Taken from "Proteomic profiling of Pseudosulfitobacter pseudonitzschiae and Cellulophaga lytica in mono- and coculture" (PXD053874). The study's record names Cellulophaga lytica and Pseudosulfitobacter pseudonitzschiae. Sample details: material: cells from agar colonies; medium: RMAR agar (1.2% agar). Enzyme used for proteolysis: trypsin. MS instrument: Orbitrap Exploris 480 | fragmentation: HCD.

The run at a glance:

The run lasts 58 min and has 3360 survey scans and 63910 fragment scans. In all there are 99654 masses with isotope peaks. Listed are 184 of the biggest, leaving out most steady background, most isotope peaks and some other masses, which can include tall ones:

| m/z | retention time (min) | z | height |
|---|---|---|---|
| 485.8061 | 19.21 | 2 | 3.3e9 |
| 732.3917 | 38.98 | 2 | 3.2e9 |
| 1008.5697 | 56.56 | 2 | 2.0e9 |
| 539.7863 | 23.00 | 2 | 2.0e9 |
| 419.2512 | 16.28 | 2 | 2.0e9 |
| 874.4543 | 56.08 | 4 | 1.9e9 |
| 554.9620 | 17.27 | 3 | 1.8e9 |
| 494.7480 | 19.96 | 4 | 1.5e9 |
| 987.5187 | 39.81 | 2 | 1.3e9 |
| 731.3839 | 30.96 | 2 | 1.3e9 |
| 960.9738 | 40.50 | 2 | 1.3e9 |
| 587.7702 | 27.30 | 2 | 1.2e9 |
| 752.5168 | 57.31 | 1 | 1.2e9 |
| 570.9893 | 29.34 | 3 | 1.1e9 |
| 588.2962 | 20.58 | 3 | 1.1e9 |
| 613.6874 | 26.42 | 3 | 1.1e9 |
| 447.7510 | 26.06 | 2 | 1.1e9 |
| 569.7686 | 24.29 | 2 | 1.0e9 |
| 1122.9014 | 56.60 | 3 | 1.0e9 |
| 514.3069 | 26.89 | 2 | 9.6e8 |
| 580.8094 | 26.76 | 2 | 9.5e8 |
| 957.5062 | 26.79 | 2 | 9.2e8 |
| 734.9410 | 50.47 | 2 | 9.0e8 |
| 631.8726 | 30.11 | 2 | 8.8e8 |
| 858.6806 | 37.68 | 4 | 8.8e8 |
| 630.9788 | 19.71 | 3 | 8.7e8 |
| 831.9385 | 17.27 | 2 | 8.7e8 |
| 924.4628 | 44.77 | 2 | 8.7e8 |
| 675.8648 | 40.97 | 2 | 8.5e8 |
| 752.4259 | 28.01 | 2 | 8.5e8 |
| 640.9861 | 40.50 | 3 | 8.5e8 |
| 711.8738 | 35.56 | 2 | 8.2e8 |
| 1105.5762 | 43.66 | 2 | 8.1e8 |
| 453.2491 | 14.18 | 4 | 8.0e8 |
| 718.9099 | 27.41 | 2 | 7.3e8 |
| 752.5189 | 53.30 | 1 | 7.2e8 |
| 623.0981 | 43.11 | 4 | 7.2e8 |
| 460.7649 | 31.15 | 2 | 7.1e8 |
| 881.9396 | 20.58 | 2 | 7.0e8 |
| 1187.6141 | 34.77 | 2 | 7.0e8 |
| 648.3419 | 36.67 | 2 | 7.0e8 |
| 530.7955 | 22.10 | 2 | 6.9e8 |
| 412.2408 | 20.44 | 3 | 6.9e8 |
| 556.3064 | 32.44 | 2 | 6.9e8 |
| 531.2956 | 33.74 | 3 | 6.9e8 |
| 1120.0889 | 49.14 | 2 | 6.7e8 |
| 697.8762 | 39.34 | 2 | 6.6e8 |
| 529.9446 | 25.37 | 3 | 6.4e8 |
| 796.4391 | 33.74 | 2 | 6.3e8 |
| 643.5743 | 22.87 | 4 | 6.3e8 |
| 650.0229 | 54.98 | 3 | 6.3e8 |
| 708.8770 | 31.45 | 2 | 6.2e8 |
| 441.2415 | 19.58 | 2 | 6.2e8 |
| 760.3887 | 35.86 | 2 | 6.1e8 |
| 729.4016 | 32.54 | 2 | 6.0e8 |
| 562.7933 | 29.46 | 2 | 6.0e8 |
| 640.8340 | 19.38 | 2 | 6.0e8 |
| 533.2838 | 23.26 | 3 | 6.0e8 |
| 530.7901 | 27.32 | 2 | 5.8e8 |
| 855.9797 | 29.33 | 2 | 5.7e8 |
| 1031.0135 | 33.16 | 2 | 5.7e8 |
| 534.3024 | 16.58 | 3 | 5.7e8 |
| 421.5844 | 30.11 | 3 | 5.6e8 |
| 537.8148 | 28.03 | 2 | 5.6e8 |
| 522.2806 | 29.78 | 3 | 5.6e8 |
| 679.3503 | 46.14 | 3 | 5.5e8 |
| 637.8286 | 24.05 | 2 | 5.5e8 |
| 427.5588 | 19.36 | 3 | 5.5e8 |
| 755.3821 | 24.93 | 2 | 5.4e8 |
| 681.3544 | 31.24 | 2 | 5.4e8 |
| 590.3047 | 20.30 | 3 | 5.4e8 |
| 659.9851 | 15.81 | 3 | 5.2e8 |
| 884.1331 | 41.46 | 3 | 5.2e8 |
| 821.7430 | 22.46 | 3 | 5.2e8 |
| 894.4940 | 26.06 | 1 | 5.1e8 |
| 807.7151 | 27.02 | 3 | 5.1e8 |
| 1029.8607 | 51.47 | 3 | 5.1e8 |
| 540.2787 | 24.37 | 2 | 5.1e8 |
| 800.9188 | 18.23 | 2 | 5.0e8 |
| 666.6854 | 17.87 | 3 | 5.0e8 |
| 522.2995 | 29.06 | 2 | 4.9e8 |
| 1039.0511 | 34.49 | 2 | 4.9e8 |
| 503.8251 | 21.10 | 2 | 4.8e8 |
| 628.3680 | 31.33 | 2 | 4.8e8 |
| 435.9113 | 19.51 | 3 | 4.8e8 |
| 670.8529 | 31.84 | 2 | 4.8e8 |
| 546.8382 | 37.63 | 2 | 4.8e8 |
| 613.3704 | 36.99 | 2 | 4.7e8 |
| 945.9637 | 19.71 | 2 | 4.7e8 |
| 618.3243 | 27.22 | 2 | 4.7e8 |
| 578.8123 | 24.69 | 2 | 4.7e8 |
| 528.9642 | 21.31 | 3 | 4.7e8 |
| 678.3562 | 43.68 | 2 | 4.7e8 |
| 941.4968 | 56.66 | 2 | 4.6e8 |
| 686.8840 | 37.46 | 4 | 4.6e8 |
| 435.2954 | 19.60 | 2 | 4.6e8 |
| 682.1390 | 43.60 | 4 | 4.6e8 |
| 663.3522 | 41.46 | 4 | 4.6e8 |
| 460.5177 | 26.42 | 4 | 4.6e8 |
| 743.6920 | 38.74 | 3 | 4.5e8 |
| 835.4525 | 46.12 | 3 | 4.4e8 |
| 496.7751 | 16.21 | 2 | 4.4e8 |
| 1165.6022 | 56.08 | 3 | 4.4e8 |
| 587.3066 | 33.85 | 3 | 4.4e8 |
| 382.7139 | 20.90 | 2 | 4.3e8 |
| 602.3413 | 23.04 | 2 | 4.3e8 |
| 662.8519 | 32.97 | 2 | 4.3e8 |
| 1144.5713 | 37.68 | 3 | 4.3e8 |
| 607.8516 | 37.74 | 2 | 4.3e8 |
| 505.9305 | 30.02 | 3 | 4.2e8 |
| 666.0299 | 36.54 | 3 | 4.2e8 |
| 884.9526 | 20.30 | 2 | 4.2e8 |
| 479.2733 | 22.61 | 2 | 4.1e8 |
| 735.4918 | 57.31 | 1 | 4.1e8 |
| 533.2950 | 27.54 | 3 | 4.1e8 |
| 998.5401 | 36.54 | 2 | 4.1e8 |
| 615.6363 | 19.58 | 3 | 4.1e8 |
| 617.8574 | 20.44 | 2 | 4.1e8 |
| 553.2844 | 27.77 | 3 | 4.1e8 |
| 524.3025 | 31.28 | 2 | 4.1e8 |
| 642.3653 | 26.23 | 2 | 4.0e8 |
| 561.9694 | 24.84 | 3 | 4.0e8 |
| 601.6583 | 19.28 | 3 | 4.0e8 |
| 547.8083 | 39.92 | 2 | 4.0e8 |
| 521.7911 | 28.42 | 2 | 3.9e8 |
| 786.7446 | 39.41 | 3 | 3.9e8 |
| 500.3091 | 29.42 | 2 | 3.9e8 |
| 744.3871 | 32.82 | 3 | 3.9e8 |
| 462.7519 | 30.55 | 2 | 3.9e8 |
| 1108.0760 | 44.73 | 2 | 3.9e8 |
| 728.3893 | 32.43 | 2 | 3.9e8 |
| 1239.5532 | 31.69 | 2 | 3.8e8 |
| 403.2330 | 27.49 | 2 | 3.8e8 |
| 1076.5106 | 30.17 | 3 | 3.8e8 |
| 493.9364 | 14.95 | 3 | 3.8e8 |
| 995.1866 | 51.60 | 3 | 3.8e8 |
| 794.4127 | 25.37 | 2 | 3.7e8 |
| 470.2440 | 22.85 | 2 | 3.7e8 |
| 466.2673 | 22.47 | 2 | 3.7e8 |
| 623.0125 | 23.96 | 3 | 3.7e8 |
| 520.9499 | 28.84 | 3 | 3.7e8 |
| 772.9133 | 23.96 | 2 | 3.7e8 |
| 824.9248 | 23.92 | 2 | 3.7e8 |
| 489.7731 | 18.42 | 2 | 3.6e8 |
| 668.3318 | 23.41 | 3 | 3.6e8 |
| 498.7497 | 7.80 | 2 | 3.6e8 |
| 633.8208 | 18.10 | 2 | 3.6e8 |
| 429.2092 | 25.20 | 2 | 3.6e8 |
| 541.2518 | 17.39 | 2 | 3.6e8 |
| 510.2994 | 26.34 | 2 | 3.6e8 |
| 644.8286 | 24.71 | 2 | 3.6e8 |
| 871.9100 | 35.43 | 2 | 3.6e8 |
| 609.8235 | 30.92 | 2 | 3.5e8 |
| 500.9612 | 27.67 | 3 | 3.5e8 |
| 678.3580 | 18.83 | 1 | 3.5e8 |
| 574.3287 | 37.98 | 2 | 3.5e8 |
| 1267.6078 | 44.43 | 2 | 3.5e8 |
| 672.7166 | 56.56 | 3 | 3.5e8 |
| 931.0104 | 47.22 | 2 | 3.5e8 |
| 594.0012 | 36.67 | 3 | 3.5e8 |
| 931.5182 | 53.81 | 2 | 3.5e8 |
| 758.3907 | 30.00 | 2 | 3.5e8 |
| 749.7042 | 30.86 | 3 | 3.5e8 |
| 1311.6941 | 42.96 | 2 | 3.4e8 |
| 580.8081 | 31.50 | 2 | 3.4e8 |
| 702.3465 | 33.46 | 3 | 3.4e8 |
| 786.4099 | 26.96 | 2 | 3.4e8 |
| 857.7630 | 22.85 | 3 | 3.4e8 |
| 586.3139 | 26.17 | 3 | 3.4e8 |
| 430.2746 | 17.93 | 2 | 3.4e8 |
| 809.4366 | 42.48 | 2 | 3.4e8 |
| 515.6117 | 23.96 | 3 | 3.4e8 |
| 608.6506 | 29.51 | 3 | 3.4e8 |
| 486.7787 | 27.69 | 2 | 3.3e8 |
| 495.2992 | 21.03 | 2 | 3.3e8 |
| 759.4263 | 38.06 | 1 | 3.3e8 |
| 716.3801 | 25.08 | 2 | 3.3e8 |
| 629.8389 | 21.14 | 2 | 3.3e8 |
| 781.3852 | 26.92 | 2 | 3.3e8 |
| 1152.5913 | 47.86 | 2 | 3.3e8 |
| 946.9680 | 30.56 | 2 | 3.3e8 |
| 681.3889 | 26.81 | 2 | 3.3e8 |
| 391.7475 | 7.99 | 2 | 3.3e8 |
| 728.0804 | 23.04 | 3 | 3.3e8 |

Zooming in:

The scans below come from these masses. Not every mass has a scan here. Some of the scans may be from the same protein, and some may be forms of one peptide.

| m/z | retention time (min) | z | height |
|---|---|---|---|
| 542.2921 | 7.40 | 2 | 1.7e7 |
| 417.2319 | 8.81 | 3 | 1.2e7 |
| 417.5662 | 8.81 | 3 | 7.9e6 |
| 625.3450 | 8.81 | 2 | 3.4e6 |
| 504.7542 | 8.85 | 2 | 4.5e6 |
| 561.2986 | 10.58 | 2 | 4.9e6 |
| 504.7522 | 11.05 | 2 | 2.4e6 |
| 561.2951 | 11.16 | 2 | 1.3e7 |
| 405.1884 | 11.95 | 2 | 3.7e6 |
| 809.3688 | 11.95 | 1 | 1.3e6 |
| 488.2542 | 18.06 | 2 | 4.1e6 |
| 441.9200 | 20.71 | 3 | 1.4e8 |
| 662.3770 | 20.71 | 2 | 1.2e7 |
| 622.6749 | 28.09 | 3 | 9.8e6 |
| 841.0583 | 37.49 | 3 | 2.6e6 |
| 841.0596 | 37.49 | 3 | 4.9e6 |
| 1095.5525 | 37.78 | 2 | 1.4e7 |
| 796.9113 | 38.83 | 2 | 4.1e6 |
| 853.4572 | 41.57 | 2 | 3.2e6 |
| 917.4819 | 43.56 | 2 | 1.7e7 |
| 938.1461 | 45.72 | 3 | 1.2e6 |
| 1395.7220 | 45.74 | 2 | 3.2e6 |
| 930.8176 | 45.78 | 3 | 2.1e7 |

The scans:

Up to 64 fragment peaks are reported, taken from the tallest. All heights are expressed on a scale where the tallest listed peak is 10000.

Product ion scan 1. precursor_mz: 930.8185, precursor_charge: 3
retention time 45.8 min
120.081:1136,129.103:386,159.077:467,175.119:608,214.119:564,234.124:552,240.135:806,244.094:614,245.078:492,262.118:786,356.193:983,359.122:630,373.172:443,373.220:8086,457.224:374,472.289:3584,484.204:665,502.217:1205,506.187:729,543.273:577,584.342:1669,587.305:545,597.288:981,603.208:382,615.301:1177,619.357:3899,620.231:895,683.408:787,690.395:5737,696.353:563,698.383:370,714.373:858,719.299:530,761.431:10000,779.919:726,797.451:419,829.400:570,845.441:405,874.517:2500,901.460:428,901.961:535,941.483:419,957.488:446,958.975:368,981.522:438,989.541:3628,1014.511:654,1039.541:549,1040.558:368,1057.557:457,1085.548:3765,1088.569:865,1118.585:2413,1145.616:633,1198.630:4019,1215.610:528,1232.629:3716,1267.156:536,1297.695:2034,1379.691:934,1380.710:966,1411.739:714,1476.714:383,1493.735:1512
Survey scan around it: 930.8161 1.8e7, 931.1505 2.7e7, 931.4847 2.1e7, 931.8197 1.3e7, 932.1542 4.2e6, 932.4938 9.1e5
Peptide: GTVDEIVDKGAIVNFNEDIAAFVPTR
Confidence: firm
From: Small ribosomal subunit protein bS1 (Celly_0178, F0RGI8)
Assigned peaks:
ion	m/z
y1	175.119
y3	373.220
y4	472.289
y5	619.357
y6	690.395
y7	761.431
y8	874.517
y9	989.541
y10	1118.585
y11	1232.629
y12	1379.691
y13	1493.735
y18++	981.522
y20++	1088.569
y23++	1267.156
b2	159.077
b4	373.172
b5	502.217
b6	615.301
b7	714.373
b8	829.400
b9	957.488
b10	1014.511
b11	1085.548
b11++	543.273
b12	1198.630
b13	1297.695
b14	1411.739
b15++	779.919
b17++	901.460
b18++	958.975
y3-NH3	356.193
y11-NH3	1215.610
y13-NH3	1476.714
b3-H2O	240.135
b5-H2O	484.204
b6-H2O	597.288
b7-H2O	696.353
a6	587.305
a11	1057.557
VN internal	214.119
NF-CO internal	234.124
NE internal	244.094
DE internal	245.078
NF internal	262.118
NED internal	359.122
FNED internal	506.187
immonium F	120.081
b17++ iso1	901.961

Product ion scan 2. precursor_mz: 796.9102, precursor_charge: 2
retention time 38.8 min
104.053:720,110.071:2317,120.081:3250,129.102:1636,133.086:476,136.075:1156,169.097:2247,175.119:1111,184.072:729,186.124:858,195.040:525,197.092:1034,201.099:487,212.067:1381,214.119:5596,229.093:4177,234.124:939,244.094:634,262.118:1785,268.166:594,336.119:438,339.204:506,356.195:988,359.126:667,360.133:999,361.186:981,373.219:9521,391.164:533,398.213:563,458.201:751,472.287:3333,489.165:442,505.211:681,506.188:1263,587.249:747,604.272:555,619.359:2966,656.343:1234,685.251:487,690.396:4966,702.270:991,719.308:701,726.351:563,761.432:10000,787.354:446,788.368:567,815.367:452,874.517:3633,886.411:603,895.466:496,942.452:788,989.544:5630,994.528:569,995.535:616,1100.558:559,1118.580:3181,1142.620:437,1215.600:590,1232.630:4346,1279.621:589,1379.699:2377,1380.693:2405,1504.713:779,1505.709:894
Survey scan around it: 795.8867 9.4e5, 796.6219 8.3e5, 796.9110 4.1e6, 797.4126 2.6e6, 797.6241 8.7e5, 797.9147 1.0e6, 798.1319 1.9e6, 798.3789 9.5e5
Compared with scan 1, the neutral mass is about 1197.63 Da lighter. Recurring here: that scan's y5, y6, y7, y8, y9, y10, y11 and y12.
Peptide: VNFNEDIAAFVPTR
Confidence: firm
From: Small ribosomal subunit protein bS1 (Celly_0178, F0RGI8)
Assigned peaks:
ion	m/z
y1	175.119
y3	373.219
y4	472.287
y5	619.359
y6	690.396
y7	761.432
y8	874.517
y9	989.544
y10	1118.580
y11	1232.630
y12	1379.699
b2	214.119
b3	361.186
b5	604.272
b6	719.308
y3-NH3	356.195
y11-NH3	1215.600
b2-NH3	197.092
b4-NH3	458.201
b5-NH3	587.249
b6-NH3	702.270
b7-NH3	815.367
a2	186.124
NF-CO internal	234.124
NE internal	244.094
NF internal	262.118
FNE internal	391.164
FNED internal	506.188
immonium F	120.081
y12 iso1	1380.693

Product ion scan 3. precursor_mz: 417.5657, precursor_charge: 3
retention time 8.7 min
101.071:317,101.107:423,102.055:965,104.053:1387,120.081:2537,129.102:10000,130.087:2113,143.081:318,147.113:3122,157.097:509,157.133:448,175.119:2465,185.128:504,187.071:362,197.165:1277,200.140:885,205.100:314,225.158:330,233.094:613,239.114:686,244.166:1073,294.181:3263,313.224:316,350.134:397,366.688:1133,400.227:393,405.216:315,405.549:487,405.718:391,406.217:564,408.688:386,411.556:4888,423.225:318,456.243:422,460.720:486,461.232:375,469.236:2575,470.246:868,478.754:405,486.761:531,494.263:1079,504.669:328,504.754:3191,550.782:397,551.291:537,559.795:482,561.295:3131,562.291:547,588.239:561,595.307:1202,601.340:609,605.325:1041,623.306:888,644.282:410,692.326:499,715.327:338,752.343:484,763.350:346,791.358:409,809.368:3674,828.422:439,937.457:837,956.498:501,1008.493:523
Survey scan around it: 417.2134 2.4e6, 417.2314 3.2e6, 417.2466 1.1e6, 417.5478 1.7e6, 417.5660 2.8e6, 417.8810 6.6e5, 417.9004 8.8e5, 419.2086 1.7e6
Peptide: KIAKGEEAEFK at M+1
Confidence: firm
From: Small ribosomal subunit protein bS1 (Celly_0178, F0RGI8)
Assigned peaks:
ion	m/z
y1	147.113
y2	294.181
y3	423.225
y4	494.263
y5	623.306
y6	752.343
y7	809.368
y8	937.457
y8++	469.236
y9	1008.493
y9++	504.754
y10++	561.295
b3	313.224
b9	956.498
b9++	478.754
y1-H2O	129.102
y1-NH3	130.087
y3-H2O	405.216
y7-H2O	791.358
y8-NH3++	460.720
b2-NH3	225.158
b8-NH3++	405.718
b9-NH3++	470.246
a1	101.107
p-NH3+++	411.556
IA-CO internal	157.133
IA internal	185.128
GE internal	187.071
AK internal	200.140
immonium E	102.055
immonium F	120.081
b8-NH3++ iso1	406.217

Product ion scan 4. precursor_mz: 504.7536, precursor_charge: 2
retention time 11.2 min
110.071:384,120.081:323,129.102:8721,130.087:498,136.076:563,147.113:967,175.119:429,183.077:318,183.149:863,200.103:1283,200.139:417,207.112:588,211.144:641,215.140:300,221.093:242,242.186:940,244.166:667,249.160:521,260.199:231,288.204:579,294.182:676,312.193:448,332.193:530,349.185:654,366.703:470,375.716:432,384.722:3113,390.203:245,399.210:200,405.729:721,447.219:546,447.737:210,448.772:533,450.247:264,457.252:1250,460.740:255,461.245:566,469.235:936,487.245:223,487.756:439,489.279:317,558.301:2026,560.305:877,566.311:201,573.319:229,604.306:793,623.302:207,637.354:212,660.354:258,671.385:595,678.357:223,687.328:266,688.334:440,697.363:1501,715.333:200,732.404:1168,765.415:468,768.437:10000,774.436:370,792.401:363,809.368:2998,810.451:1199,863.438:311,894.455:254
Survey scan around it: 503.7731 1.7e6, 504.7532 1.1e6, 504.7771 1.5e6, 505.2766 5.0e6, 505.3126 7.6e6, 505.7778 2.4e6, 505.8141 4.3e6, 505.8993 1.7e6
Peptide: AKGEEAEFK
Confidence: fair
From: Small ribosomal subunit protein bS1 (Celly_0178, F0RGI8), if the peptide is right
Assigned peaks:
ion	m/z
y1	147.113
y2	294.182
y5	623.302
y7	809.368
y8++	469.235
b2	200.139
b7	715.333
y1-H2O	129.102
y1-NH3	130.087
a7	687.328
immonium F	120.081

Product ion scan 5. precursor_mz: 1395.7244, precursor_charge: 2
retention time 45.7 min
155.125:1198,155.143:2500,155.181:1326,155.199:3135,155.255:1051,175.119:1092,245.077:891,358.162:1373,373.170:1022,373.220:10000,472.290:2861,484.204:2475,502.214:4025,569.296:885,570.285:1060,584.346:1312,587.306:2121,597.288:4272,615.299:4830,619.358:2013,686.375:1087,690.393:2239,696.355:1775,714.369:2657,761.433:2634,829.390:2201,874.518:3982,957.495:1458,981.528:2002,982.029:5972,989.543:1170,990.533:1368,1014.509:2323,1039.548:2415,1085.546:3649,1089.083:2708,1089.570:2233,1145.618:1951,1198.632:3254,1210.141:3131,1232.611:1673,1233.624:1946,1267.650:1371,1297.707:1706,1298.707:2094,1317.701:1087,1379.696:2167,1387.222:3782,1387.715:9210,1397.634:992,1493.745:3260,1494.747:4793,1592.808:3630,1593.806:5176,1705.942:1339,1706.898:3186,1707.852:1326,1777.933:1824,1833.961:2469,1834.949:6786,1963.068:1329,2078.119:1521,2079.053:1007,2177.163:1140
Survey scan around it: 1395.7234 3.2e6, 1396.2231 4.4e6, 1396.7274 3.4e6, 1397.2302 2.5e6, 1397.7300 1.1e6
Same neutral mass as scan 1, in a different charge state and at about the same time. Shared peaks include scan 1's y5, y6, y7, y8, y9, y12, y13 and y18++.
Peptide: GTVDEIVDKGAIVNFNEDIAAFVPTR
Confidence: firm
From: Small ribosomal subunit protein bS1 (Celly_0178, F0RGI8)
Assigned peaks:
ion	m/z
y1	175.119
y3	373.220
y4	472.290
y5	619.358
y6	690.393
y7	761.433
y8	874.518
y9	989.543
y12	1379.696
y13	1493.745
y14	1592.808
y17	1833.961
y18++	981.528
b4	373.170
b5	502.214
b6	615.299
b7	714.369
b8	829.390
b9	957.495
b10	1014.509
b11	1085.546
b12	1198.632
b13	1297.707
b5-H2O	484.204
b6-H2O	597.288
b7-H2O	696.355
a6	587.306
a7	686.375
p-NH3++	1387.222
DE internal	245.077
DEI internal	358.162
b13 iso1	1298.707
p-NH3++ iso1	1387.715
y13 iso1	1494.747
y14 iso1	1593.806

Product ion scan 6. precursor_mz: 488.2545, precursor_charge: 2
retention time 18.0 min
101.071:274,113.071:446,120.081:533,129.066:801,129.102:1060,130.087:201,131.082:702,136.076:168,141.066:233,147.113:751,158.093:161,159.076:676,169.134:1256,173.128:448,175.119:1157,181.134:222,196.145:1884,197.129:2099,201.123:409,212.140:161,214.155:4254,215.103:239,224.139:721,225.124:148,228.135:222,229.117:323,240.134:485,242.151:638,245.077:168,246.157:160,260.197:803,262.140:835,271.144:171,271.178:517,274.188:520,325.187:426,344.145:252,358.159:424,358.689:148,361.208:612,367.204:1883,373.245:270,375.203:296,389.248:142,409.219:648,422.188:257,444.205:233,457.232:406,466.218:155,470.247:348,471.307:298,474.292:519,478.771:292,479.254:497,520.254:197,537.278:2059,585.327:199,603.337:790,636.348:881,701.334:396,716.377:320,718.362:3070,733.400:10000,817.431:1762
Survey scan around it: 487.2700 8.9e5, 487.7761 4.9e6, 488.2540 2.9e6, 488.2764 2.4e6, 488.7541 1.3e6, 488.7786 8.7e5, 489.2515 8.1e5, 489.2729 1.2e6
Peptide: GTVDEIVDK
Confidence: firm
From: Small ribosomal subunit protein bS1 (Celly_0178, F0RGI8)
Assigned peaks:
ion	m/z
y1	147.113
y2	262.140
y3	361.208
y4	474.292
y5	603.337
y6	718.362
y7	817.431
y7++	409.219
b2	159.076
y1-H2O	129.102
y1-NH3	130.087
y5-H2O	585.327
y6-NH3	701.334
b2-H2O	141.066
b3-H2O	240.134
a2	131.082
p-H2O++	479.254
VDE internal	344.145
DEI internal	358.159
VDEI internal	457.232

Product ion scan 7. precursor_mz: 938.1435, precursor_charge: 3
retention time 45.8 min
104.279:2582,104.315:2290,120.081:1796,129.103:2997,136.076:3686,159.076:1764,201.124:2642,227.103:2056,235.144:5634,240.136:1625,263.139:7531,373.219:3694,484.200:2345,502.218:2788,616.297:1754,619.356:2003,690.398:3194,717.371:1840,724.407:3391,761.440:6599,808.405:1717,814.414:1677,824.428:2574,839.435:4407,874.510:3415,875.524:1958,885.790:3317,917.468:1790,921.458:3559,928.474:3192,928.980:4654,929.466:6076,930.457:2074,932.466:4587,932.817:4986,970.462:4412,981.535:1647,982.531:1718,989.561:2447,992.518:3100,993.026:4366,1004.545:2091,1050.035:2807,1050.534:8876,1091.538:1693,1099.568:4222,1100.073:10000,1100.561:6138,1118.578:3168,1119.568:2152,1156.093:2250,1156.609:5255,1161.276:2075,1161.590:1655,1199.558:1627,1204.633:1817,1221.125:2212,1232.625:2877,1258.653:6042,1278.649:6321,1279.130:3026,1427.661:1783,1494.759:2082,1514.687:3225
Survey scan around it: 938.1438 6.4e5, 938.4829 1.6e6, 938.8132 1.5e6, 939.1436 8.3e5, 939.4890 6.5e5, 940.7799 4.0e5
Compared with scan 5, the neutral mass is about 21.97 Da heavier. Shared peaks include that scan's b5, y3, y5, y6, y7, y8 and y18++.
Peptide: GTVDEIVDKGAIVNFNEDIAAFVPTR, carrying a sodium ion in place of a proton (+21.982 Da) at an undetermined site
Confidence: good
From: Small ribosomal subunit protein bS1 (Celly_0178, F0RGI8)
Assigned peaks:
ion	m/z
y3	373.219
y5	619.356
y6	690.398
y7	761.440
y8	874.510
y10	1118.578
y11	1232.625
y17++	917.468
y18++	981.535
y19++	1050.035
y20++	1099.568
y21++	1156.093
b2	159.076
b5	502.218
b14++	717.371
y10-H2O	1100.561
b3-H2O	240.136
b5-H2O	484.200
p-NH3+++	932.466
immonium F	120.081
y20++ iso1	1100.073

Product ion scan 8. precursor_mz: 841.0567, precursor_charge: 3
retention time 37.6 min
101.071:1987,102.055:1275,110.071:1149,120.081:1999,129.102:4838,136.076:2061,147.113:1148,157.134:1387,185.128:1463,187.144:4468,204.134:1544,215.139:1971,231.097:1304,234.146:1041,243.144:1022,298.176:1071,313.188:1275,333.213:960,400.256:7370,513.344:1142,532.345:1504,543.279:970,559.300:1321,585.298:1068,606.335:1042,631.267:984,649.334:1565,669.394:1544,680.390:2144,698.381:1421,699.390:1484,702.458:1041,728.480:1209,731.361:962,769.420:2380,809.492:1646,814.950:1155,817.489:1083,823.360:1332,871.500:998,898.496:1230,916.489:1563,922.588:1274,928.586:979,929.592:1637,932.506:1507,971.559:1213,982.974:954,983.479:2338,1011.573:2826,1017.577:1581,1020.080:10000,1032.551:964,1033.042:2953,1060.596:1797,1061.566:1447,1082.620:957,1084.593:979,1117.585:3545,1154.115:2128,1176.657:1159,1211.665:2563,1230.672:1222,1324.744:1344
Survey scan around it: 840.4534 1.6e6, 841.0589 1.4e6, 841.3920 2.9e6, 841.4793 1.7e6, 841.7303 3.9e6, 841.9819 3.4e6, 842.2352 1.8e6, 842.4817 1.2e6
Peptide: (-17.03)-QTTENPWDKYETEFALDSVHK
Confidence: good
From: Small ribosomal subunit protein bS1 (Celly_0178, F0RGI8)
Assigned peaks:
ion	m/z
y1	147.113
y5	585.298
y6	698.381
y7	769.420
y8	916.489
y16++	982.974
y1-H2O	129.102
immonium Q	101.071
immonium E	102.055
immonium H	110.071
immonium F	120.081
immonium Y	136.076

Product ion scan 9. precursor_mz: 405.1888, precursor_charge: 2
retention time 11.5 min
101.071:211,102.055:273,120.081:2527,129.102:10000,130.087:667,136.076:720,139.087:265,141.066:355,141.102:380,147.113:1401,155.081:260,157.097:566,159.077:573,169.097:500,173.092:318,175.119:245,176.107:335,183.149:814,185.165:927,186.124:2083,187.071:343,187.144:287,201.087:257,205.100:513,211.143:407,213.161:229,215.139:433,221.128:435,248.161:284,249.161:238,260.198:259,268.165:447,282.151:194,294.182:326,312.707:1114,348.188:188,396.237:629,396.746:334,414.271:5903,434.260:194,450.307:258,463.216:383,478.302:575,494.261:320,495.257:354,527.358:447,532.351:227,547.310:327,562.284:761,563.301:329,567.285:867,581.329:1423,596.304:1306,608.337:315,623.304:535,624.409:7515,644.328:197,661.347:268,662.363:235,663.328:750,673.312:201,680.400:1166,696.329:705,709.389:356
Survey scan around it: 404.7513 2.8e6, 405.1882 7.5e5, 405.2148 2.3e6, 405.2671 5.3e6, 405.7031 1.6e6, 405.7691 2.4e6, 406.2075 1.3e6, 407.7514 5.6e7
Peptide: GEEAEFK
Confidence: good
From: Small ribosomal subunit protein bS1 (Celly_0178, F0RGI8)
Assigned peaks:
ion	m/z
y1	147.113
y2	294.182
y4	494.261
y5	623.304
b2	187.071
y1-H2O	129.102
y1-NH3	130.087
a2	159.077
immonium E	102.055
immonium F	120.081
Probable co-eluting peptide: FTVDNSK, 2+, precursor 405.70. Ions: y3 348.188, b4 463.216, y5 562.284, y6 663.328

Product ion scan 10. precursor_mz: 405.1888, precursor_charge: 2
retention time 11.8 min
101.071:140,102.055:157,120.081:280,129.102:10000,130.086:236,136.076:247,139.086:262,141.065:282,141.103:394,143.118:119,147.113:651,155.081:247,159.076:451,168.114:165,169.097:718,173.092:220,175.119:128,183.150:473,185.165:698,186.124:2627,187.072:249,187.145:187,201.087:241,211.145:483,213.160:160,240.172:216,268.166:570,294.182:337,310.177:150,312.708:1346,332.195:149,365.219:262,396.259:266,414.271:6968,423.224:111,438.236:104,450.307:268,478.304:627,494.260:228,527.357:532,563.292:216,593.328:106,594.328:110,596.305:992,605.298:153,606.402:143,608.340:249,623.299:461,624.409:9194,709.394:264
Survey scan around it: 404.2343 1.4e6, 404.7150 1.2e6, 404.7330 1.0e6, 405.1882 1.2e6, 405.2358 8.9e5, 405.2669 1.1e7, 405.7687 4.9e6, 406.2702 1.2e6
The same precursor as scan 9 and at about the same time. Shared peaks include scan 9's b2, y1, y2, y4 and y5.
Peptide: GEEAEFK
Confidence: good
From: Small ribosomal subunit protein bS1 (Celly_0178, F0RGI8)
Assigned peaks:
ion	m/z
y1	147.113
y2	294.182
y3	423.224
y4	494.260
y5	623.299
b2	187.072
y1-H2O	129.102
y1-NH3	130.086
y5-H2O	605.298
a2	159.076
immonium E	102.055
immonium F	120.081
Probable co-eluting peptide: GKPLPGIK, 2+, precursor 405.27. Ions: b2 186.124, b4 396.259, y4 414.271, y5 527.357, y6 624.409

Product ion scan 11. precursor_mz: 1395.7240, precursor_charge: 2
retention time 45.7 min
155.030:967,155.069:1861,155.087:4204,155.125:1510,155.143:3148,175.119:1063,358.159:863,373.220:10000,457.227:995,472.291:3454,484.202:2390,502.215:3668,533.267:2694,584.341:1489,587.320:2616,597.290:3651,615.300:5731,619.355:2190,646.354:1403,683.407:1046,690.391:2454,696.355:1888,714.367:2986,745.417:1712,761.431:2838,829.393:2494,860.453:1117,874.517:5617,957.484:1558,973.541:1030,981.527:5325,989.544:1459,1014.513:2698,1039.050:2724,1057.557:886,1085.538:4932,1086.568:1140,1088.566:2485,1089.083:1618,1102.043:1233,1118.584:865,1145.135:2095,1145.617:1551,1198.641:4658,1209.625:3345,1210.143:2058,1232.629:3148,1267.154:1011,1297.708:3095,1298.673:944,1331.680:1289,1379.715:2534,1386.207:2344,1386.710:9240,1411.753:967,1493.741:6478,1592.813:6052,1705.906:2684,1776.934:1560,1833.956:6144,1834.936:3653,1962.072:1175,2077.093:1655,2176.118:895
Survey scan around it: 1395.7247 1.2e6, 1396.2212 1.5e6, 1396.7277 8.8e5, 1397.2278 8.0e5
Same neutral mass as scan 1, at another charge and at about the same time. Shared peaks include scan 1's y9, y10, y11, y12, y13, y18++, y20++ and y23++.
Peptide: GTVDEIVDKGAIVNFNEDIAAFVPTR
Confidence: firm
From: Small ribosomal subunit protein bS1 (Celly_0178, F0RGI8)
Assigned peaks:
ion	m/z
y1	175.119
y3	373.220
y4	472.291
y5	619.355
y6	690.391
y7	761.431
y8	874.517
y9	989.544
y10	1118.584
y11	1232.629
y12	1379.715
y13	1493.741
y14	1592.813
y15	1705.906
y16	1776.934
y17	1833.956
y18	1962.072
y18++	981.527
y19	2077.093
y19++	1039.050
y20	2176.118
y20++	1088.566
y21++	1145.135
y23++	1267.154
b5	502.215
b6	615.300
b7	714.367
b8	829.393
b9	957.484
b10	1014.513
b11	1085.538
b12	1198.641
b13	1297.708
b14	1411.753
b23++	1209.625
b5-H2O	484.202
b6-H2O	597.290
b7-H2O	696.355
a11	1057.557
p-H2O++	1386.710
DEI internal	358.159

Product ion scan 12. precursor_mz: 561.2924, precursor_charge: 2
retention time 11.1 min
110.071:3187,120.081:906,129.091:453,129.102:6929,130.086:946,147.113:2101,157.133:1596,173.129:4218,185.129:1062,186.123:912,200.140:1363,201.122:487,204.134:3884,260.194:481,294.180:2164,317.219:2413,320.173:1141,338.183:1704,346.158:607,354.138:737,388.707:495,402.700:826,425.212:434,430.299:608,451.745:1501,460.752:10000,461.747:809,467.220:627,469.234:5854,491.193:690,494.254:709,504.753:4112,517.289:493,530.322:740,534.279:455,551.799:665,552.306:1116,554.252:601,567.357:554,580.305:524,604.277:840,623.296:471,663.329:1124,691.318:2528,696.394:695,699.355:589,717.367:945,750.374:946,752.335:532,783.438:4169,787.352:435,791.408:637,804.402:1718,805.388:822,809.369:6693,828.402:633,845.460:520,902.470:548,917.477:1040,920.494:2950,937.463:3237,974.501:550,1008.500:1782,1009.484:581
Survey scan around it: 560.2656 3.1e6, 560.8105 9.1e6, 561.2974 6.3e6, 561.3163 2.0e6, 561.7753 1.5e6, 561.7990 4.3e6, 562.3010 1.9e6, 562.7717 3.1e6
Against scan 9, this peptide measures about 312.21 Da heavier. Shared peaks include that scan's y1, y2, y4 and y5.
Peptide: IAKGEEAEFK
Confidence: good
From: Small ribosomal subunit protein bS1 (Celly_0178, F0RGI8)
Assigned peaks:
ion	m/z
y1	147.113
y2	294.180
y4	494.254
y5	623.296
y6	752.335
y7	809.369
y8	937.463
y8++	469.234
y9	1008.500
y9++	504.753
b2	185.129
b7	699.355
b8	828.402
y1-H2O	129.102
y1-NH3	130.086
a2	157.133
immonium F	120.081
Probable co-eluting peptide: SIHSEHILGK, 2+, precursor 560.81. Ions: b2 201.122, y2 204.134, y3 317.219, b3 338.183, b4 425.212, y4 430.299, b5 554.252, y5 567.357, b6 691.318, y7 783.438, b7 804.402, b8 917.477, y8 920.494, b9 974.501

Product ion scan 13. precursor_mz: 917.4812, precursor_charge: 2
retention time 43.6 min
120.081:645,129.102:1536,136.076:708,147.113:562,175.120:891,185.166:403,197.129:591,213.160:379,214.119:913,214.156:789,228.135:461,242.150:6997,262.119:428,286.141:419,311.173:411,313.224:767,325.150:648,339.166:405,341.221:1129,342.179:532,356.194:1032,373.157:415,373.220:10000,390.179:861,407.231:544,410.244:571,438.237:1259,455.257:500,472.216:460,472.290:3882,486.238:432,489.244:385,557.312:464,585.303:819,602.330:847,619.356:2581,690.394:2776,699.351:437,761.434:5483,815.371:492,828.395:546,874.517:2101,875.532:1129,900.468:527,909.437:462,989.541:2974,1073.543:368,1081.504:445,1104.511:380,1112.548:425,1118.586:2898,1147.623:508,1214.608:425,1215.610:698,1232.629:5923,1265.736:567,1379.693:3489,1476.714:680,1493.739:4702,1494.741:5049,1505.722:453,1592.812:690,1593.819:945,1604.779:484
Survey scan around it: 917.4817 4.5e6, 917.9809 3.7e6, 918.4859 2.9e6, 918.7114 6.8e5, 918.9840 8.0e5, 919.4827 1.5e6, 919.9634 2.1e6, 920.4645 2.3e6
Relative to scan 2, the neutral mass is about 241.14 Da heavier. The peaks in common include that scan's y5, y6, y7, y8, y9, y10, y11 and y12. Moved by the same mass: scan 2's b2 to 455.257 (b5 here), b3 to 602.330 (b6 here).
Peptide: GAIVNFNEDIAAFVPTR
Confidence: firm
From: Small ribosomal subunit protein bS1 (Celly_0178, F0RGI8)
Assigned peaks:
ion	m/z
y1	175.120
y3	373.220
y4	472.290
y5	619.356
y6	690.394
y7	761.434
y8	874.517
y9	989.541
y10	1118.586
y11	1232.629
y12	1379.693
y13	1493.739
y14	1592.812
b3	242.150
b4	341.221
b5	455.257
b6	602.330
b12	1215.610
y3-NH3	356.194
y11-H2O	1214.608
y13-NH3	1476.714
b5-NH3	438.237
b6-NH3	585.303
b7-NH3	699.351
b8-NH3	828.395
a3	214.156
a4	313.224
IV-CO internal	185.166
VP internal	197.129
IV internal	213.160
VN internal	214.119
NF internal	262.119
immonium F	120.081
y13 iso1	1494.741
y14 iso1	1593.819

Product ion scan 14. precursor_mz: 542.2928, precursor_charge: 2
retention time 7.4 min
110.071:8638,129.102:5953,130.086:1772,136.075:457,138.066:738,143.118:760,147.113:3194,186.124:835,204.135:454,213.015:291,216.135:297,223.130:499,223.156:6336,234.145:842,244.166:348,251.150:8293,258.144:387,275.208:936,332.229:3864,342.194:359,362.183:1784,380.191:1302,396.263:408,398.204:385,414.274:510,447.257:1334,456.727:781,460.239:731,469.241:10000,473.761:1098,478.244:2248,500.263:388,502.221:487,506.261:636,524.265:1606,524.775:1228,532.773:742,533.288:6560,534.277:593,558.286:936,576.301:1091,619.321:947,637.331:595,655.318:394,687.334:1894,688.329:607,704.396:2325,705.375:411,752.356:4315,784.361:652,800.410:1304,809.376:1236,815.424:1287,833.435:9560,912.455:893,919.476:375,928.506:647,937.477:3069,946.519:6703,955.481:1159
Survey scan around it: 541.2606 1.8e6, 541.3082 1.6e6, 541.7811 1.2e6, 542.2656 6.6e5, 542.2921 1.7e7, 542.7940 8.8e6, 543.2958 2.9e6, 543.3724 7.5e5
Peptide: HLEKEDGKK
Confidence: firm
From: Small ribosomal subunit protein bS1 (Celly_0178, F0RGI8)
Assigned peaks:
ion	m/z
y1	147.113
y2	275.208
y3	332.229
y4	447.257
y5	576.301
y6	704.396
y7	833.435
y8	946.519
y8++	473.761
b2	251.150
b3	380.191
b5	637.331
b6	752.356
b7	809.376
b8	937.477
b8++	469.241
y1-H2O	129.102
y1-NH3	130.086
y5-H2O	558.286
y7-H2O	815.424
y8-H2O	928.506
b3-H2O	362.183
b5-H2O	619.321
b8-H2O++	460.239
a2	223.156
p-H2O++	533.288
GK internal	186.124
EK internal	258.144
immonium H	110.071

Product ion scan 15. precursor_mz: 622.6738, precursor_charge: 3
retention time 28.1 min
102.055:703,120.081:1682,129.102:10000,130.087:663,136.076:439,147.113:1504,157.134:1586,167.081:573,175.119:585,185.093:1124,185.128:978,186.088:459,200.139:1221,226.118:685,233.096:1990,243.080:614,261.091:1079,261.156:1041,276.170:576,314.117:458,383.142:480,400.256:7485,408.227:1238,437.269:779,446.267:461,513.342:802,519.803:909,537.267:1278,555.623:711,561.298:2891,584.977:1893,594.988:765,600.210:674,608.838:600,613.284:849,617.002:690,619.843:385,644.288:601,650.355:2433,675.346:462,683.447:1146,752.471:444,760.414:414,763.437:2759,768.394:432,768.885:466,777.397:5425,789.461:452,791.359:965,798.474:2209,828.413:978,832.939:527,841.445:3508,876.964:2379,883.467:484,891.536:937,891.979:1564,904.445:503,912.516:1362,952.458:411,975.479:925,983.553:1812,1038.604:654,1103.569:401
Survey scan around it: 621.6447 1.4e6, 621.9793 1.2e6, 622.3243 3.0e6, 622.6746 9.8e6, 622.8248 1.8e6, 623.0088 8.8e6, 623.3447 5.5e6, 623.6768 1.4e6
Against scan 12, the neutral mass is about 744.43 Da heavier. Shared peaks include scan 12's b2, b8 and y1. Shifted by that mass, divided by the ion's charge: scan 12's y2 to 1038.604 (y8 here), y8++ to 841.445 (y14++ here), y9++ to 876.964 (y15++ here).
Peptide: IAKGEEAEFKIIEFNK
Confidence: firm
From: Small ribosomal subunit protein bS1 (Celly_0178, F0RGI8)
Assigned peaks:
ion	m/z
y1	147.113
y2	261.156
y3	408.227
y4	537.267
y5	650.355
y6	763.437
y7	891.536
y7++	446.267
y8	1038.604
y8++	519.803
y10++	619.843
y13++	777.397
y14++	841.445
y14+++	561.298
y15++	876.964
y15+++	584.977
b2	185.128
b8	828.413
b9	975.479
b10	1103.569
b11++	608.838
y1-H2O	129.102
y1-NH3	130.087
y7-H2O++	437.269
y13-H2O++	768.394
y13-NH3++	768.885
y14-NH3++	832.939
a2	157.134
p-NH3+++	617.002
AK internal	200.139
FK internal	276.170
immonium E	102.055
immonium F	120.081

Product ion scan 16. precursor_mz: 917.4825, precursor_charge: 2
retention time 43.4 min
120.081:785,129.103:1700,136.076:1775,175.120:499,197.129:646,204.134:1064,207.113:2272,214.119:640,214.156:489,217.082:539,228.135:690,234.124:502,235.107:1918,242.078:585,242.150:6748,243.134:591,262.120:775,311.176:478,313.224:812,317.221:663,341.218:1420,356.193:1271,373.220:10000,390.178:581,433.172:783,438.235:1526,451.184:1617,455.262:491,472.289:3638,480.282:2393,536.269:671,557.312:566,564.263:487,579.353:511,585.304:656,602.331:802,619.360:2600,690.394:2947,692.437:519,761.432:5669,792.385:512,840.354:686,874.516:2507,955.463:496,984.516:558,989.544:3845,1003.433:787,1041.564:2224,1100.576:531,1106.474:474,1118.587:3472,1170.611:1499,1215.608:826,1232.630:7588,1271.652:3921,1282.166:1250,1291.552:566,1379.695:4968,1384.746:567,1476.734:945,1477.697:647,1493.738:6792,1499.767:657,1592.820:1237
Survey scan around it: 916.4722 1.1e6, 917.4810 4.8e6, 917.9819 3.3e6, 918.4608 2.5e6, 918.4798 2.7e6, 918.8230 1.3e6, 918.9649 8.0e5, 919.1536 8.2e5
The same precursor as scan 13 and at about the same time. Recurring here: scan 13's y7, y8, y9, y10, y11, y12, y13 and y14.
Peptide: GAIVNFNEDIAAFVPTR
Confidence: firm
From: Small ribosomal subunit protein bS1 (Celly_0178, F0RGI8)
Assigned peaks:
ion	m/z
y1	175.120
y3	373.220
y4	472.289
y5	619.360
y6	690.394
y7	761.432
y8	874.516
y9	989.544
y10	1118.587
y11	1232.630
y12	1379.695
y13	1493.738
y14	1592.820
b3	242.150
b4	341.218
b5	455.262
b6	602.331
b12	1215.608
y3-NH3	356.193
y10-H2O	1100.576
b5-NH3	438.235
b6-NH3	585.304
a3	214.156
a4	313.224
VP internal	197.129
VN internal	214.119
NF-CO internal	234.124
NF internal	262.120
immonium F	120.081

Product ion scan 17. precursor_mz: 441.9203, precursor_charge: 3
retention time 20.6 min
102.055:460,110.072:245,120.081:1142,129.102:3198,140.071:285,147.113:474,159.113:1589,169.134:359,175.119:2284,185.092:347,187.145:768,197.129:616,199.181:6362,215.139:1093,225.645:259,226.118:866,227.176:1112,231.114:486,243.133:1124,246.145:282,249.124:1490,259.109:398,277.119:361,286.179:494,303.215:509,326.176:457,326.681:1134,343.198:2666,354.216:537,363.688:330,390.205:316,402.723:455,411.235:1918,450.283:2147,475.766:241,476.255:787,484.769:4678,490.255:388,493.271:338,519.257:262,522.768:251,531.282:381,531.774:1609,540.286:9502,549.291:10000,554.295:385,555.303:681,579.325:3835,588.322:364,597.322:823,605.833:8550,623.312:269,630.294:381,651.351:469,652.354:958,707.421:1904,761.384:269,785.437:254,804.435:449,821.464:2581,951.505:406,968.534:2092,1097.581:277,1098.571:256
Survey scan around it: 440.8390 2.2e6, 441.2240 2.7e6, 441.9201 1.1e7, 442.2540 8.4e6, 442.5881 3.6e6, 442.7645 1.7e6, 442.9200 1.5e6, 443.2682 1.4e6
Peptide: IIEFNKEFKR
Confidence: firm
From: Small ribosomal subunit protein bS1 (Celly_0178, F0RGI8)
Assigned peaks:
ion	m/z
y1	175.119
y2	303.215
y3	450.283
y3++	225.645
y4	579.325
y5	707.421
y5++	354.216
y6	821.464
y6++	411.235
y7	968.534
y7++	484.769
y8	1097.581
y8++	549.291
y9++	605.833
b2	227.176
y6-NH3	804.435
y6-NH3++	402.723
y7-NH3	951.505
y7-H2O++	475.766
y7-NH3++	476.255
y8-H2O++	540.286
y9-NH3++	597.322
a2	199.181
IE-CO internal	215.139
IE internal	243.133
EF-CO internal	249.124
EF-H2O internal	259.109
EF internal	277.119
IEF internal	390.205
EFNK internal	519.257
immonium E	102.055
immonium F	120.081

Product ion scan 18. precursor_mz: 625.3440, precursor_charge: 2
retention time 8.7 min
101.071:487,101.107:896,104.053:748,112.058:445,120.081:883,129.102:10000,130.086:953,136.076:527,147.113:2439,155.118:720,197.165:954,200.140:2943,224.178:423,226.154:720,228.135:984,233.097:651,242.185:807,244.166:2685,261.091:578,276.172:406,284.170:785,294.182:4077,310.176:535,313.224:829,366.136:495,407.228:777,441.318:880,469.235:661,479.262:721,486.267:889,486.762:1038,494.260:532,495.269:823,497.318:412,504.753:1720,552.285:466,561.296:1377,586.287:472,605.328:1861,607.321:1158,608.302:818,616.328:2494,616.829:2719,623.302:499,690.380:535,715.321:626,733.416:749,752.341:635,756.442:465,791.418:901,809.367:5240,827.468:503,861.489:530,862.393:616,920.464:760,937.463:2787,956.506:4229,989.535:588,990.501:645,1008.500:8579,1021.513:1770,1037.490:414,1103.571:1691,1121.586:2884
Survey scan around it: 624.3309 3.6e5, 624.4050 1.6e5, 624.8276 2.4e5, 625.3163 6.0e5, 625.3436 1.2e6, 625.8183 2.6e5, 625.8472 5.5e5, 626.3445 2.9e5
Compared with scan 12, this peptide measures about 128.10 Da heavier. Shared peaks include scan 12's y4, y5, y6, y7, y8, y8++, y9 and y9++. Shifted by that mass: that scan's b2 to 313.224 (b3 here), b7 to 827.468 (b8 here), b8 to 956.506 (b9 here).
Peptide: KIAKGEEAEFK
Confidence: firm
From: Small ribosomal subunit protein bS1 (Celly_0178, F0RGI8)
Assigned peaks:
ion	m/z
y1	147.113
y2	294.182
y4	494.260
y5	623.302
y6	752.341
y7	809.367
y8	937.463
y8++	469.235
y9	1008.500
y9++	504.753
y10	1121.586
y10++	561.296
b2	242.185
b3	313.224
b4	441.318
b8	827.468
b9	956.506
b10	1103.571
b10++	552.285
y1-H2O	129.102
y1-NH3	130.086
y2-H2O	276.172
b2-H2O	224.178
a1	101.107
p-NH3++	616.829
AK internal	200.140
immonium F	120.081

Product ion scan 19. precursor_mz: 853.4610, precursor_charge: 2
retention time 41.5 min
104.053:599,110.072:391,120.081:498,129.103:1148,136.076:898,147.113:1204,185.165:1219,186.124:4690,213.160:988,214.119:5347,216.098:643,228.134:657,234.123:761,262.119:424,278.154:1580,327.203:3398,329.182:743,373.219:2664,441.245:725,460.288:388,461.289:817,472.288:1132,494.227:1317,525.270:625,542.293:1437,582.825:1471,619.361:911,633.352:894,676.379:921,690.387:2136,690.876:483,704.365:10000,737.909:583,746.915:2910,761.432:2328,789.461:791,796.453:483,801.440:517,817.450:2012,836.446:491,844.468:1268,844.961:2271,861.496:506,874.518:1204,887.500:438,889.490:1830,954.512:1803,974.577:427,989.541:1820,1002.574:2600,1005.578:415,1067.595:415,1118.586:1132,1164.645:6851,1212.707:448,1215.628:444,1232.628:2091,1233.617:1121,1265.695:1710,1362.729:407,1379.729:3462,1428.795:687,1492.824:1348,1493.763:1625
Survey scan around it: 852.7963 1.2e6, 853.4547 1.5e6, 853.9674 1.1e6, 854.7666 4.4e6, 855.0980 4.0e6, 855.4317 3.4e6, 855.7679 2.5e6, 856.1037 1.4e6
Relative to scan 2, the neutral mass is about 113.10 Da heavier. Shared peaks include scan 2's y4, y5, y6, y7, y8, y9, y10 and y11.
Peptide: IVNFNEDIAAFVPTR
Confidence: good
From: Small ribosomal subunit protein bS1 (Celly_0178, F0RGI8)
Assigned peaks:
ion	m/z
y3	373.219
y4	472.288
y5	619.361
y6	690.387
y7	761.432
y8	874.518
y9	989.541
y10	1118.586
y11	1232.628
b2	213.160
b3	327.203
a2	185.165
immonium F	120.081

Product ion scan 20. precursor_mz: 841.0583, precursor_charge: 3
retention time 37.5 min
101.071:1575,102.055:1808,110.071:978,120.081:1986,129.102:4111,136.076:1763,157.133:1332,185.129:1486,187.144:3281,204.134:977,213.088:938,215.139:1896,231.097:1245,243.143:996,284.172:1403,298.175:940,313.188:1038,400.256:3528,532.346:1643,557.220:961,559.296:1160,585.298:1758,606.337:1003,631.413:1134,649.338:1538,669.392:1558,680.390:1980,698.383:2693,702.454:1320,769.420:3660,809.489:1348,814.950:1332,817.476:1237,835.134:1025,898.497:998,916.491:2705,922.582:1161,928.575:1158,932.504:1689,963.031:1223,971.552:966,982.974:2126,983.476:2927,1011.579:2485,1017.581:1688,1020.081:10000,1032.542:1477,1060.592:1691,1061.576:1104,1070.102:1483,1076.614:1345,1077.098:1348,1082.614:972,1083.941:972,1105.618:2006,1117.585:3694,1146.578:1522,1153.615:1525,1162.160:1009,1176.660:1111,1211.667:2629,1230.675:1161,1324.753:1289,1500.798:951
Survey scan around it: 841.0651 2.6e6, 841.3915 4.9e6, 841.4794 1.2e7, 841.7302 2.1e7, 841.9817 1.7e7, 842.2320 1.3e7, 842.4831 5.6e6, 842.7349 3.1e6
Same precursor as scan 8 and at about the same time. Recurring here: scan 8's y5, y6, y7, y8 and y16++.
Peptide: (-17.03)-QTTENPWDKYETEFALDSVHK
Confidence: good
From: Small ribosomal subunit protein bS1 (Celly_0178, F0RGI8)
Assigned peaks:
ion	m/z
y2	284.172
y5	585.298
y6	698.383
y7	769.420
y8	916.491
y10	1146.578
y16++	982.974
b2	213.088
b5	557.220
y1-H2O	129.102
immonium Q	101.071
immonium E	102.055
immonium H	110.071
immonium F	120.081
immonium Y	136.076
y16++ iso1	983.476

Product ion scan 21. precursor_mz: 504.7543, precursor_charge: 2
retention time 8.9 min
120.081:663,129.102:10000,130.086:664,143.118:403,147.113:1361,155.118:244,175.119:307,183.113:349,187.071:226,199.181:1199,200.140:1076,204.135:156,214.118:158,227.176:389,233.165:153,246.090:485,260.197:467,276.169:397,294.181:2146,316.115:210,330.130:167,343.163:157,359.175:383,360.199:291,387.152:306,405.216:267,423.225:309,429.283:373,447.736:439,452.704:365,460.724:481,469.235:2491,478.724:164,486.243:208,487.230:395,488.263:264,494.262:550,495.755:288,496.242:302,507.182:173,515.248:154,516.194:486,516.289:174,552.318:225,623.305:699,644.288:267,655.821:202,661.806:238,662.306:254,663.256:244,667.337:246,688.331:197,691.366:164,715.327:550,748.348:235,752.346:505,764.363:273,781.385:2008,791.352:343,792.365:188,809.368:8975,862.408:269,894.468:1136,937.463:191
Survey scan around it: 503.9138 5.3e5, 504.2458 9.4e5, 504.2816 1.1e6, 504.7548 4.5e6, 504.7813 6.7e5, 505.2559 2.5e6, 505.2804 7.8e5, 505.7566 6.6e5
Against scan 12, this peptide measures about 113.08 Da lighter. Shared peaks include that scan's y1, y2, y4, y5, y6, y7, y8 and y8++. Shifted by that mass: that scan's b8 to 715.327 (b7 here).
Peptide: AKGEEAEFK
Confidence: firm
From: Small ribosomal subunit protein bS1 (Celly_0178, F0RGI8)
Assigned peaks:
ion	m/z
y1	147.113
y2	294.181
y3	423.225
y4	494.262
y5	623.305
y6	752.346
y7	809.368
y8	937.463
y8++	469.235
b2	200.140
b5	515.248
b7	715.327
y1-H2O	129.102
y1-NH3	130.086
y2-H2O	276.169
y3-H2O	405.216
y7-H2O	791.352
y8-NH3++	460.724
b2-NH3	183.113
p-NH3++	496.242
GE internal	187.071
GEE internal	316.115
EEA internal	330.130
GEEA internal	387.152
immonium F	120.081

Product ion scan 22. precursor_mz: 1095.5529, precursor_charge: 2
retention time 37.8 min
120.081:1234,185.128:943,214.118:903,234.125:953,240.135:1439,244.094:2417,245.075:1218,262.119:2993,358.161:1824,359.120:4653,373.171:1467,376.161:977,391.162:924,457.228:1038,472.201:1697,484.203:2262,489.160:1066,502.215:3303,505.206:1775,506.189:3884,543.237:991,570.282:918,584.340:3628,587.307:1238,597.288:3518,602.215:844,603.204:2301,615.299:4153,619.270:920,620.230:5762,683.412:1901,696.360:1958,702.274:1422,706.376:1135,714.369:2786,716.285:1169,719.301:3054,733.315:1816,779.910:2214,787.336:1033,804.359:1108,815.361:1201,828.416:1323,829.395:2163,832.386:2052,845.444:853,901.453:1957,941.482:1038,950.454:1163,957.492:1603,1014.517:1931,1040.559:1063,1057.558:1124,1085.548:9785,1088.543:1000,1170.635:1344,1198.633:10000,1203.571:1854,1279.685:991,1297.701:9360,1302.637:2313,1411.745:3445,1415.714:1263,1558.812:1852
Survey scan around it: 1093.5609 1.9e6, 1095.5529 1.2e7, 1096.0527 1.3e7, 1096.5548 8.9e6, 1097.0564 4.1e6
Relative to scan 11, the neutral mass is about 600.34 Da lighter. Shared peaks include scan 11's b7, b8, b9, b10, b11, b12, b13 and b14.
Peptide: GTVDEIVDKGAIVNFNEDIAA
Confidence: firm
From: Small ribosomal subunit protein bS1 (Celly_0178, F0RGI8)
Assigned peaks:
ion	m/z
b4	373.171
b5	502.215
b6	615.299
b7	714.369
b8	829.395
b9	957.492
b10	1014.517
b11	1085.548
b12	1198.633
b13	1297.701
b14	1411.745
b14++	706.376
b15	1558.812
b15++	779.910
b17++	901.453
b3-H2O	240.135
b5-H2O	484.203
b6-H2O	597.288
b7-H2O	696.360
b13-H2O	1279.685
b16-NH3++	828.416
b18-NH3++	950.454
a6	587.307
a11	1057.558
a12	1170.635
AI internal	185.128
VN internal	214.118
NF-CO internal	234.125
NE internal	244.094
DE internal	245.075
NF internal	262.119
DEI internal	358.161
NED internal	359.120
NFN internal	376.161
FNE internal	391.162
VDEI internal	457.228
NEDI internal	472.201
NFNE internal	505.206
FNED internal	506.189
immonium F	120.081

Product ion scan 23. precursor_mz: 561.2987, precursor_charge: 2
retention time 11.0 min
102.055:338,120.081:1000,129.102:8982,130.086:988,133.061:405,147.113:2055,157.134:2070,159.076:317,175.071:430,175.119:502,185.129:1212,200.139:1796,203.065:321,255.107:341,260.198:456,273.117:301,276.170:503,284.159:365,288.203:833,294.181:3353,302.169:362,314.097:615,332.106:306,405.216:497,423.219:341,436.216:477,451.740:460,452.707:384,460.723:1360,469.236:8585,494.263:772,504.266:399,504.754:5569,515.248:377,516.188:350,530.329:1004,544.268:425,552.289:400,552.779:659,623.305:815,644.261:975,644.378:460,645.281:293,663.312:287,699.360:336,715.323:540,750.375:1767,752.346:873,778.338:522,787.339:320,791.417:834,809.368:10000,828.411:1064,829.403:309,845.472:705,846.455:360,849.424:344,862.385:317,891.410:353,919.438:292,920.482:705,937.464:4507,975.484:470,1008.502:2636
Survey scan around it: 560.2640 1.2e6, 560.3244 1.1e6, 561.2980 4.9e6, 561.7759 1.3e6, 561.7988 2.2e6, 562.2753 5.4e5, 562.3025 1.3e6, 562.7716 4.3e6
The same precursor as scan 12 and at about the same time. Recurring here: scan 12's y4, y5, y6, y7, y8, y8++, y9 and y9++.
Peptide: IAKGEEAEFK
Confidence: firm
From: Small ribosomal subunit protein bS1 (Celly_0178, F0RGI8)
Assigned peaks:
ion	m/z
y1	147.113
y2	294.181
y4	494.263
y5	623.305
y6	752.346
y7	809.368
y8	937.464
y8++	469.236
y9	1008.502
y9++	504.754
b2	185.129
b8	828.411
b9	975.484
y1-H2O	129.102
y1-NH3	130.086
y2-H2O	276.170
y3-H2O	405.216
y8-NH3++	460.723
a2	157.134
p-H2O++	552.289
p-NH3++	552.779
AK internal	200.139
immonium E	102.055
immonium F	120.081

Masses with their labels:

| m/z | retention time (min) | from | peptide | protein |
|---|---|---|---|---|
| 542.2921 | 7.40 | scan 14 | HLEKEDGKK | Small ribosomal subunit protein bS1 (F0RGI8) |
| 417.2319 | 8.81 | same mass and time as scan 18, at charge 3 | KIAKGEEAEFK | Small ribosomal subunit protein bS1 (F0RGI8) |
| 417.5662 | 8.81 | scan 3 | KIAKGEEAEFK at M+1 | Small ribosomal subunit protein bS1 (F0RGI8) |
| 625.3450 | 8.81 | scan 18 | KIAKGEEAEFK | Small ribosomal subunit protein bS1 (F0RGI8) |
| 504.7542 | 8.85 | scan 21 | AKGEEAEFK | Small ribosomal subunit protein bS1 (F0RGI8) |
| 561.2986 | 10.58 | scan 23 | IAKGEEAEFK | Small ribosomal subunit protein bS1 (F0RGI8) |
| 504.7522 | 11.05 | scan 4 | AKGEEAEFK (uncertain) | Small ribosomal subunit protein bS1 (F0RGI8), if the peptide is right |
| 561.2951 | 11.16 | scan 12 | IAKGEEAEFK | Small ribosomal subunit protein bS1 (F0RGI8) |
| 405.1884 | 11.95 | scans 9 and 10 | GEEAEFK | Small ribosomal subunit protein bS1 (F0RGI8) |
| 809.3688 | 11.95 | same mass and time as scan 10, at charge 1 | GEEAEFK | Small ribosomal subunit protein bS1 (F0RGI8) |
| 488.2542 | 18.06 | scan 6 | GTVDEIVDK | Small ribosomal subunit protein bS1 (F0RGI8) |
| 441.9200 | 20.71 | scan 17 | IIEFNKEFKR | Small ribosomal subunit protein bS1 (F0RGI8) |
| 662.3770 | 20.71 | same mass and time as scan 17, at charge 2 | IIEFNKEFKR | Small ribosomal subunit protein bS1 (F0RGI8) |
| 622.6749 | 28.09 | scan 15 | IAKGEEAEFKIIEFNK | Small ribosomal subunit protein bS1 (F0RGI8) |
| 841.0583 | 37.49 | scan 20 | (-17.03)-QTTENPWDKYETEFALDSVHK | Small ribosomal subunit protein bS1 (F0RGI8) |
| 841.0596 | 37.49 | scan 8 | (-17.03)-QTTENPWDKYETEFALDSVHK | Small ribosomal subunit protein bS1 (F0RGI8) |
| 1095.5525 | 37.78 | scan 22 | GTVDEIVDKGAIVNFNEDIAA | Small ribosomal subunit protein bS1 (F0RGI8) |
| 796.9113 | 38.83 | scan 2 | VNFNEDIAAFVPTR | Small ribosomal subunit protein bS1 (F0RGI8) |
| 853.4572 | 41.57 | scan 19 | IVNFNEDIAAFVPTR | Small ribosomal subunit protein bS1 (F0RGI8) |
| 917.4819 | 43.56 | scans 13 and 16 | GAIVNFNEDIAAFVPTR | Small ribosomal subunit protein bS1 (F0RGI8) |
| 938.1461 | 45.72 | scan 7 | GTVDEIVDKGAIVNFNEDIAAFVPTR with a sodium ion in place of a proton (+21.982 Da) (unlocalised) | Small ribosomal subunit protein bS1 (F0RGI8) |
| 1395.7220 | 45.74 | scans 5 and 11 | GTVDEIVDKGAIVNFNEDIAAFVPTR | Small ribosomal subunit protein bS1 (F0RGI8) |
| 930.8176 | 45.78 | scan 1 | GTVDEIVDKGAIVNFNEDIAAFVPTR | Small ribosomal subunit protein bS1 (F0RGI8) |

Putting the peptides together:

- Scans 1, 2, 3, 5, 6, 7, 8, 9, 10, 11, 12, 13, 14, 15, 16, 17, 18, 19, 20, 21, 22 and 23: 14 peptides of Small ribosomal subunit protein bS1 (Celly_0178, F0RGI8). These scans cover residues 480-555 of its 610 residues. Scan 4 may belong here too.